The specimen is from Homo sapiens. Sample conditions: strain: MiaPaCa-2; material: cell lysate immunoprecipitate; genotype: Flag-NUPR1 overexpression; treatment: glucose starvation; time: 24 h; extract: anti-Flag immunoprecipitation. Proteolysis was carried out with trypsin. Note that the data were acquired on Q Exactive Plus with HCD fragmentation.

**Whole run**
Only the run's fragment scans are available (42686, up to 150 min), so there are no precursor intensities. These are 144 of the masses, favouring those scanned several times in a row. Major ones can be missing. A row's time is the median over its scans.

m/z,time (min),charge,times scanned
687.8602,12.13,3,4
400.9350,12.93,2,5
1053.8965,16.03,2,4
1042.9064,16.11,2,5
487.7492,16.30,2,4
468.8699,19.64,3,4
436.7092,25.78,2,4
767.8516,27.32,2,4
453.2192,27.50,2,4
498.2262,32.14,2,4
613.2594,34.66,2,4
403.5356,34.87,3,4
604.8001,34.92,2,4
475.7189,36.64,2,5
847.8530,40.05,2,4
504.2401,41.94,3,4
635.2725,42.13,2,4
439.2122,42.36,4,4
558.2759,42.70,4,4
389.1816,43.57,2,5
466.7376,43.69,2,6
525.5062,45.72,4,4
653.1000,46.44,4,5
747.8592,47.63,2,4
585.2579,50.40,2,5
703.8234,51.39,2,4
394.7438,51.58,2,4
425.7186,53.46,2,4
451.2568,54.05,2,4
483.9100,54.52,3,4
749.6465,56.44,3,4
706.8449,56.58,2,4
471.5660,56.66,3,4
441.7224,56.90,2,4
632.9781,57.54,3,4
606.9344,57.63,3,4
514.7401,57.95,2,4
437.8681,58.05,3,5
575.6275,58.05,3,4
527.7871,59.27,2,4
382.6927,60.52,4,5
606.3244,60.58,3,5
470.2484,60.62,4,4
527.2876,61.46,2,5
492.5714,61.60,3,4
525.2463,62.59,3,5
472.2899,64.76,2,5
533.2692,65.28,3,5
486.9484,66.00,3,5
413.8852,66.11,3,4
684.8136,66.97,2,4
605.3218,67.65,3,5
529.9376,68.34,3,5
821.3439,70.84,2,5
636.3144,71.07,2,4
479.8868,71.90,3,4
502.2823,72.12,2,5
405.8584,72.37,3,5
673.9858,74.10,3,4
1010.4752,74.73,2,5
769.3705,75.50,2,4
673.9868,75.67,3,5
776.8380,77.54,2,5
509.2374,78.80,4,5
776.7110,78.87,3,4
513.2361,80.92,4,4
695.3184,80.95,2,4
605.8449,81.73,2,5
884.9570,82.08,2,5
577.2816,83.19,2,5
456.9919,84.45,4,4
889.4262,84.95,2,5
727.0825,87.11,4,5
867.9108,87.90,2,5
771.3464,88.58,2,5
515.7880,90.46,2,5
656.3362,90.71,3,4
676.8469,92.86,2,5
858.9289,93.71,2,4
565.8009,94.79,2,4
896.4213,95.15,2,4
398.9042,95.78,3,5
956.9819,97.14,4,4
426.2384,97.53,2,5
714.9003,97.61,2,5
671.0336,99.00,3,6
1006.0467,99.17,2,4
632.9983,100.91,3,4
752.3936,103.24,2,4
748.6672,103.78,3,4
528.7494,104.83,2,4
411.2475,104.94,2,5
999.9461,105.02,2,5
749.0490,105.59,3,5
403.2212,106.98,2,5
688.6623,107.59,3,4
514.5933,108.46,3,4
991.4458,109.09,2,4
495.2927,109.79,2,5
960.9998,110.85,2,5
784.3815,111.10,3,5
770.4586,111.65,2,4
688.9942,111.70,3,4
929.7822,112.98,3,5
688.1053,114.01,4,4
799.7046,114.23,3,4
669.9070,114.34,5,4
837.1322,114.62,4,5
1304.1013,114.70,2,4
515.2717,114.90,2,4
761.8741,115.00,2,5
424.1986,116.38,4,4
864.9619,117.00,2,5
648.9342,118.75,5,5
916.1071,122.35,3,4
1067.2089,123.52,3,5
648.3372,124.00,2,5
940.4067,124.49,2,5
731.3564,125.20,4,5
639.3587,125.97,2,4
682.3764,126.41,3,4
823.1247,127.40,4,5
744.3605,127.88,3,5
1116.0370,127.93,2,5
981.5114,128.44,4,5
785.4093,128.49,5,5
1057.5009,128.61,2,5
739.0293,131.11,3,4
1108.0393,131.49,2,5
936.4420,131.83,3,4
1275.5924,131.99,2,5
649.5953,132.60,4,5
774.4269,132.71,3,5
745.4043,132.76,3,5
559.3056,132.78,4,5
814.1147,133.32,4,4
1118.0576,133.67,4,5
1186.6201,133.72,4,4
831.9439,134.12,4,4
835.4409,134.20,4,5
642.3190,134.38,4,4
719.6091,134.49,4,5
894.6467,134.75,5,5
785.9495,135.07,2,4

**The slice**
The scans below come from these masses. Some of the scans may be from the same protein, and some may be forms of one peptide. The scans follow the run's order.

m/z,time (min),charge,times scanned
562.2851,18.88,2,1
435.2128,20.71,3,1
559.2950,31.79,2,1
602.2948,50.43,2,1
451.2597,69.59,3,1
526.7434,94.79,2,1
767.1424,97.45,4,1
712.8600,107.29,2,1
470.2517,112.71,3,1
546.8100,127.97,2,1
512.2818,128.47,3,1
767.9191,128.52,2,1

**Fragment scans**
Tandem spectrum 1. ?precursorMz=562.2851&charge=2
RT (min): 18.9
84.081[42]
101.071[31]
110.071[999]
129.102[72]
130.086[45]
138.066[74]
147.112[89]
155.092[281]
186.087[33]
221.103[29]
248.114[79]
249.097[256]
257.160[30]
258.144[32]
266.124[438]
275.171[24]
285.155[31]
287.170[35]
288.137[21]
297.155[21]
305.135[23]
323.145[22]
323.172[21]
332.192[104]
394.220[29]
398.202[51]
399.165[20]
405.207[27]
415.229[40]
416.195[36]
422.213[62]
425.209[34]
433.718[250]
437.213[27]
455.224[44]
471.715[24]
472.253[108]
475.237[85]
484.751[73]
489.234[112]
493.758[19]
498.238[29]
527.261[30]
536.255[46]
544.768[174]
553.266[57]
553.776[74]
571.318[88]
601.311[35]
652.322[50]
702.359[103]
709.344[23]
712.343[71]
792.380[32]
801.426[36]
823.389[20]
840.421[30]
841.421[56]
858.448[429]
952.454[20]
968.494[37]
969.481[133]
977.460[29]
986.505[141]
Proposed sequence: HQTTHTRDK
Assignment confidence: less likely, 15%
Other possibilities: (+26)-GYISHQHQK (less likely, 10%); another sequence or form (more likely than not, 75%)
More than one peptide fits the precursor and some of the fragments.
Peak identities under the best match:
- 84.081: immonium K-NH3
- 101.071: immonium Q
- 110.071: immonium H
- 129.102: y1-H2O
- 130.086: y1-NH3
- 147.112: y1
- 248.114: b2-H2O
- 249.097: b2-NH3
- 266.124: b2
- 484.751: y8-H2O^2
- 489.234: b8^2
- 493.758: y8^2
- 553.776: parent-NH3^2
- 841.421: y7-NH3
- 858.448: y7
- 968.494: y8-H2O
- 969.481: y8-NH3
- 977.460: b8
- 986.505: y8

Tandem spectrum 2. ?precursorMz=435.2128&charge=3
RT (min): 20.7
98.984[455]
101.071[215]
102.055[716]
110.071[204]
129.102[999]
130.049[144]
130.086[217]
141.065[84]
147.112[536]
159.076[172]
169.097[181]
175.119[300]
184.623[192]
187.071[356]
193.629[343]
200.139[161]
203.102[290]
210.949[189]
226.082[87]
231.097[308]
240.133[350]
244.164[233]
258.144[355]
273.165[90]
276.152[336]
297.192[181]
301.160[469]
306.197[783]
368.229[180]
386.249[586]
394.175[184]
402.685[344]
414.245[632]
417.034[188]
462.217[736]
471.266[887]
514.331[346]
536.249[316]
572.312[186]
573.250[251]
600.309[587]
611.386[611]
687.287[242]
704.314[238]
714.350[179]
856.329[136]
Proposed sequence: RGSIGENQGEEK
Assignment confidence: almost certain, 99%
Peak identities:
- 101.071: immonium Q
- 102.055: immonium E
- 129.102: y1-H2O
- 130.086: y1-NH3
- 147.112: y1
- 203.102: y3^2
- 258.144: y2-H2O
- 273.165: a3
- 276.152: y2
- 301.160: b3
- 386.249: a4
- 414.245: b4
- 462.217: y4
- 471.266: b5
- 572.312: a6
- 573.250: y5-NH3
- 600.309: b6
- 687.287: y6-NH3
- 704.314: y6
- 714.350: b7

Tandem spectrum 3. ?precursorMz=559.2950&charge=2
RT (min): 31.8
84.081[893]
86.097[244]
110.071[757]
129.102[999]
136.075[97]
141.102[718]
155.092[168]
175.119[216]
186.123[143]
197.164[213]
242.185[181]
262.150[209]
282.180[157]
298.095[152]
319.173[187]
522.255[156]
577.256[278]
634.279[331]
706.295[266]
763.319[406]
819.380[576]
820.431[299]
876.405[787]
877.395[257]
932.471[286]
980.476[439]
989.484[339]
Proposed sequence: KIIESDQER
Assignment confidence: almost certain, 99%
Peak identities:
- 84.081: immonium K-NH3
- 86.097: immonium L/I
- 175.119: y1
- 242.185: b2
- 634.279: y5
- 763.319: y6
- 876.405: y7
- 989.484: y8

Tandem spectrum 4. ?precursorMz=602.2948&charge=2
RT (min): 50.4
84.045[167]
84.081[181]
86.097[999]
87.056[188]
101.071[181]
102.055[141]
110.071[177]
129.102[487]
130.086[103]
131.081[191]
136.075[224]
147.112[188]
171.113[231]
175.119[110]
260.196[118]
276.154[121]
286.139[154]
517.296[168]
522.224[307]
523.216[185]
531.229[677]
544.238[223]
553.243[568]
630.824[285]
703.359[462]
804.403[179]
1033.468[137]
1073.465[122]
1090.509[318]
Proposed sequence: LGDNTGELQEK
Assignment confidence: almost certain, 99%
Peak identities:
- 84.045: immonium E-H2O
- 84.081: immonium K-NH3
- 86.097: immonium L/I
- 87.056: immonium N
- 101.071: immonium Q
- 102.055: immonium E
- 129.102: y1-H2O
- 130.086: y1-NH3
- 147.112: y1
- 171.113: b2
- 276.154: y2
- 286.139: b3
- 517.296: y4
- 703.359: y6
- 804.403: y7
- 1033.468: y9
- 1073.465: y10-NH3

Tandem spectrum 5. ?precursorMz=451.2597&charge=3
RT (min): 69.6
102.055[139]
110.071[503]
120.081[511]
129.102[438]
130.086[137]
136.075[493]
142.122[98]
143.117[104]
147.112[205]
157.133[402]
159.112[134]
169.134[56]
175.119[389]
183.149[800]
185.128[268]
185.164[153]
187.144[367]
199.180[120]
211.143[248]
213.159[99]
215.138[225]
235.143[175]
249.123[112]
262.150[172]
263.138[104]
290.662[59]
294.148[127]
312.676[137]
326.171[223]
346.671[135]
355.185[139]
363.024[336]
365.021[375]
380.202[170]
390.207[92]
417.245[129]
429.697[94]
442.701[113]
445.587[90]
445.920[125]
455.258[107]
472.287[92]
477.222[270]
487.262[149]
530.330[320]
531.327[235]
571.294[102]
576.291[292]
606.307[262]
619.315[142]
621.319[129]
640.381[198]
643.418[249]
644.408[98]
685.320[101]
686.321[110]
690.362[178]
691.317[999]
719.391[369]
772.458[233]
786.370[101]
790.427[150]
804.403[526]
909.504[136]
Proposed sequence: KNSIHELLLER
Assignment confidence: almost certain, 99%
Peak identities:
- 102.055: immonium E
- 110.071: immonium H
- 175.119: y1
- 290.662: b5^2
- 346.671: b6-NH3^2
- 355.185: b6^2
- 417.245: y3
- 445.587: parent-NH3^3
- 445.920: parent-NH3^3 iso1
- 455.258: y7^2
- 530.330: y4
- 643.418: y5
- 772.458: y6
- 909.504: y7

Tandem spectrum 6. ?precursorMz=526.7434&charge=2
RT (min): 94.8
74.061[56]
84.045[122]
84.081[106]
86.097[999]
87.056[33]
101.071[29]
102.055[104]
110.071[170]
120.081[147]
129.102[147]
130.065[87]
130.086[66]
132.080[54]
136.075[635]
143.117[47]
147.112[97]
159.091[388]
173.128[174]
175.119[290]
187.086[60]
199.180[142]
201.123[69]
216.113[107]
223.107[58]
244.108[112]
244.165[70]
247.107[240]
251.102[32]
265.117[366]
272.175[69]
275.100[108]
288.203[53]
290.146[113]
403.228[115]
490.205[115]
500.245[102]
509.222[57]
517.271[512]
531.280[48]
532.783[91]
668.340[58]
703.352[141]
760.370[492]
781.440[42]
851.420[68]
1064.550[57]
Proposed sequence: EYGWNLDR
Assignment confidence: almost certain, 99%
Peak identities:
- 84.045: immonium E-H2O
- 86.097: immonium L/I
- 87.056: immonium N
- 102.055: a1
- 136.075: immonium Y
- 159.091: immonium W
- 175.119: y1
- 216.113: internal GW-CO
- 244.108: internal GW
- 265.117: a2
- 275.100: b2-H2O
- 290.146: y2
- 403.228: y3
- 500.245: y4-NH3
- 517.271: y4
- 703.352: y5
- 760.370: y6

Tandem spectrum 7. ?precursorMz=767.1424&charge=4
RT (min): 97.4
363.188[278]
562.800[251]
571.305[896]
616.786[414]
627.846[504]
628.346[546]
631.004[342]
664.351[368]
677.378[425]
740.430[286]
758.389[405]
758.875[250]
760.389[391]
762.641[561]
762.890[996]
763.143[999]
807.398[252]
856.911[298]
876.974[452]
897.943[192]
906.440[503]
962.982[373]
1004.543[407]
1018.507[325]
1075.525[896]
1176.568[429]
Proposed sequence: RVEIIEYTHIVTSPNHTGPGSEIATSEK
Assignment confidence: highly likely, 90%
Peak identities:
- 363.188: y3
- 571.305: b9^2
- 627.846: b10^2
- 628.346: b10^2 iso1
- 664.351: b17^3
- 677.378: b11^2
- 740.430: b6
- 762.641: parent-H2O^4
- 762.890: parent-NH3^4
- 763.143: parent-NH3^4 iso1
- 856.911: y17^2
- 876.974: b15^2
- 906.440: y18^2
- 962.982: y19^2
- 1004.543: b8
- 1018.507: y10
- 1075.525: y11
- 1176.568: y12

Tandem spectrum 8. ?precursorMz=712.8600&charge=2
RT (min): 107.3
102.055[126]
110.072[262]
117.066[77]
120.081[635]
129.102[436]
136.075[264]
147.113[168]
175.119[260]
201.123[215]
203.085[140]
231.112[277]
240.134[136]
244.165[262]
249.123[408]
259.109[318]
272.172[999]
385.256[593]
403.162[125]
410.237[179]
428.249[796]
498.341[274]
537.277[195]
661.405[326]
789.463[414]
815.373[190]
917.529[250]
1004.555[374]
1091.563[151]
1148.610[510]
Proposed sequence: EFGSSQQYLLPR
Assignment confidence: almost certain, 99%
Peak identities:
- 102.055: a1
- 120.081: immonium F
- 136.075: immonium Y
- 175.119: y1
- 249.123: a2
- 259.109: b2-H2O
- 272.172: y2
- 385.256: y3
- 403.162: b4-H2O
- 498.341: y4
- 661.405: y5
- 789.463: y6
- 917.529: y7
- 1004.555: y8
- 1148.610: y10

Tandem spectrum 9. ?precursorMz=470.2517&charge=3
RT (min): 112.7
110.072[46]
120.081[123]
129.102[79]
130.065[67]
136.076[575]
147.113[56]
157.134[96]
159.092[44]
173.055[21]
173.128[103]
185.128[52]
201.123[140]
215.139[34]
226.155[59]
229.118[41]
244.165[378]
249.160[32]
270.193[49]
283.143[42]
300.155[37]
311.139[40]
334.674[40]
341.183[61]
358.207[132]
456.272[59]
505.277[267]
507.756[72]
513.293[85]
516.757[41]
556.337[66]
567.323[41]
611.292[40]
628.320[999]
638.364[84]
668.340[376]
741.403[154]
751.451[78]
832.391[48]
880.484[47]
Proposed sequence: RLWGDIYFNPK
Assignment confidence: almost certain, 99%
Peak identities:
- 120.081: immonium F
- 129.102: y1-H2O
- 136.076: immonium Y
- 147.113: y1
- 159.092: immonium W
- 173.055: internal GD
- 201.123: internal DI-CO
- 226.155: y2-H2O
- 229.118: internal DI
- 244.165: y2
- 270.193: b2
- 283.143: internal YF-CO
- 311.139: internal YF
- 334.674: y5^2
- 341.183: y3-NH3
- 358.207: y3
- 456.272: b3
- 505.277: y4
- 513.293: b4
- 611.292: b5-NH3
- 628.320: b5
- 668.340: y5
- 741.403: b6

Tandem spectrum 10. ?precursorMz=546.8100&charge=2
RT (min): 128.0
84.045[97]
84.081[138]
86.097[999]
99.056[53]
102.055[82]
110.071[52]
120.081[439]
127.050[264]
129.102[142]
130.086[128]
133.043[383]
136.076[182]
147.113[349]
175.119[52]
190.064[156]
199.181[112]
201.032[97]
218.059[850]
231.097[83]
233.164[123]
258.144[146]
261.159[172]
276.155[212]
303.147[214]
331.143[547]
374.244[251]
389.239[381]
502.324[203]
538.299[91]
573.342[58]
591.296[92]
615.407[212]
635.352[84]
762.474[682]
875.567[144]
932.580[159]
Proposed sequence: C(cam)GIFLILEK
Assignment confidence: almost certain, 99%
Peak identities:
- 84.045: immonium E-H2O
- 84.081: immonium K-NH3
- 86.097: immonium L/I
- 102.055: immonium E
- 120.081: immonium F
- 129.102: y1-H2O
- 130.086: y1-NH3
- 133.043: a1
- 147.113: y1
- 190.064: a2
- 218.059: b2
- 233.164: internal IF-CO
- 258.144: y2-H2O
- 261.159: internal IF
- 276.155: y2
- 303.147: a3
- 331.143: b3
- 374.244: internal IFL
- 389.239: y3
- 502.324: y4
- 538.299: parent-NH3^2
- 591.296: b5
- 615.407: y5
- 762.474: y6
- 875.567: y7
- 932.580: y8

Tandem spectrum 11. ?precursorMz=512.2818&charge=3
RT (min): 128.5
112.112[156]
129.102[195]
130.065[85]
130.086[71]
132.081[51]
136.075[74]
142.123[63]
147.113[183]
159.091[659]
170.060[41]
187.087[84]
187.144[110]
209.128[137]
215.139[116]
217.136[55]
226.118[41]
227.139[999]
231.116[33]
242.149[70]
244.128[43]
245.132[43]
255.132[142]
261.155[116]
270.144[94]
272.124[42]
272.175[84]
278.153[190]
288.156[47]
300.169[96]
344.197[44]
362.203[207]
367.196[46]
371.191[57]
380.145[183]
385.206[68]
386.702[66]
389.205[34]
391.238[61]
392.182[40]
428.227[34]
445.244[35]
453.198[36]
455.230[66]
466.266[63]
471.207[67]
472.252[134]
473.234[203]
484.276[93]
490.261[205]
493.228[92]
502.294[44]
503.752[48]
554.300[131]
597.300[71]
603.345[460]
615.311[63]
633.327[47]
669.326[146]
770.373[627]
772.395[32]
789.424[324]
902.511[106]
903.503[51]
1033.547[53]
Proposed sequence: LTSTVMLWLQTNK
Assignment confidence: almost certain, 99%
Peak identities:
- 129.102: y1-H2O
- 130.086: y1-NH3
- 147.113: y1
- 159.091: immonium W
- 187.144: a2
- 215.139: b2
- 217.136: internal ML-CO
- 231.116: internal VM
- 242.149: internal LQ
- 244.128: y2-NH3
- 245.132: internal ML
- 261.155: y2
- 270.144: internal STV-H2O
- 272.175: internal LW-CO
- 288.156: internal STV
- 300.169: internal LW
- 344.197: internal VML
- 362.203: y3
- 385.206: b4-H2O
- 386.702: y6-NH3^2
- 389.205: internal TSTV
- 428.227: internal WLQ
- 445.244: internal TVML
- 472.252: y4-H2O
- 473.234: y4-NH3
- 484.276: b5-H2O
- 490.261: y4
- 603.345: y5
- 615.311: b6-H2O
- 633.327: b6
- 772.395: y6-NH3
- 789.424: y6
- 902.511: y7
- 1033.547: y8

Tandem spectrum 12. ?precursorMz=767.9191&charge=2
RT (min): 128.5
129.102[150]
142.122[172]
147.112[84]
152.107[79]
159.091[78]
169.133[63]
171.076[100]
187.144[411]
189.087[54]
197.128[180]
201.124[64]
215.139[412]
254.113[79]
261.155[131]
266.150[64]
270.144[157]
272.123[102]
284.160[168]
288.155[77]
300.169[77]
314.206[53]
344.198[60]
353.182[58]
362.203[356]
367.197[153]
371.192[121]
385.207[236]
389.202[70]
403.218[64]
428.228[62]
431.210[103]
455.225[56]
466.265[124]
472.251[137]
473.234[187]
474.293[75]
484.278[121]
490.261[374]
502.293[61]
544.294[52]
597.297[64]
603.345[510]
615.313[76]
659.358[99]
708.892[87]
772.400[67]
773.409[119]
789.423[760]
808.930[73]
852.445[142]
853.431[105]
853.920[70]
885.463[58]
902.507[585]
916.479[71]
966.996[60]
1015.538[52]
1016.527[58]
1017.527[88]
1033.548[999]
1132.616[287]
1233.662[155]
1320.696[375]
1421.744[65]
The same neutral mass as scan 11, in a different charge state and at about the same time. Recurring here: that scan's y1, y2, y3, y4, y5, y6, y7 and y8.
Proposed sequence: LTSTVMLWLQTNK
Assignment confidence: almost certain, 99%
Peak identities:
- 129.102: y1-H2O
- 147.112: y1
- 159.091: immonium W
- 171.076: internal TS-H2O
- 187.144: a2
- 189.087: internal TS
- 197.128: b2-H2O
- 201.124: internal TV
- 215.139: b2
- 261.155: y2
- 270.144: internal STV-H2O
- 284.160: b3-H2O
- 288.155: internal STV
- 300.169: internal LW
- 344.198: internal VML
- 362.203: y3
- 385.207: b4-H2O
- 389.202: internal TSTV
- 403.218: b4
- 428.228: internal WLQ
- 431.210: internal MLW
- 472.251: y4-H2O
- 473.234: y4-NH3
- 484.278: b5-H2O
- 490.261: y4
- 544.294: internal MLWL
- 603.345: y5
- 615.313: b6-H2O
- 772.400: y6-NH3
- 789.423: y6
- 902.507: y7
- 1015.538: y8-H2O
- 1016.527: y8-NH3
- 1033.548: y8
- 1132.616: y9
- 1233.662: y10
- 1320.696: y11
- 1421.744: y12

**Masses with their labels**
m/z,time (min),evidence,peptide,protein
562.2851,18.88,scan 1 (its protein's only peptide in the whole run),HQTTHTRDK (only a guess),"ZNF175, if the peptide is right (rests on one peptide)"
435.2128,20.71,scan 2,RGSIGENQGEEK,a variant or close relative of CALD1
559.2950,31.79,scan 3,KIIESDQER,DNAJB7
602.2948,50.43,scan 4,LGDNTGELQEK,SSH2
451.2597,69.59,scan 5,KNSIHELLLER,SSH2
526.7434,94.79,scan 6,EYGWNLDR,SSH2
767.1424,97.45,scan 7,RVEIIEYTHIVTSPNHTGPGSEIATSEK,SSH2
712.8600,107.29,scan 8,EFGSSQQYLLPR,SSH2
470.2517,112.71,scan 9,RLWGDIYFNPK,EFTUD2
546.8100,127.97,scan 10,C(cam)GIFLILEK,PCID2
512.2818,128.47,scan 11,LTSTVMLWLQTNK,CAPZB
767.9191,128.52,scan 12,LTSTVMLWLQTNK,CAPZB

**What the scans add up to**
- Scans 4, 5, 6, 7 and 8: 5 peptides of Protein phosphatase Slingshot homolog 2 (SSH2, Q76I76). These scans cover residues 410-417, 782-792, 1008-1035, 1192-1202 and 1349-1360 of its 1423 residues.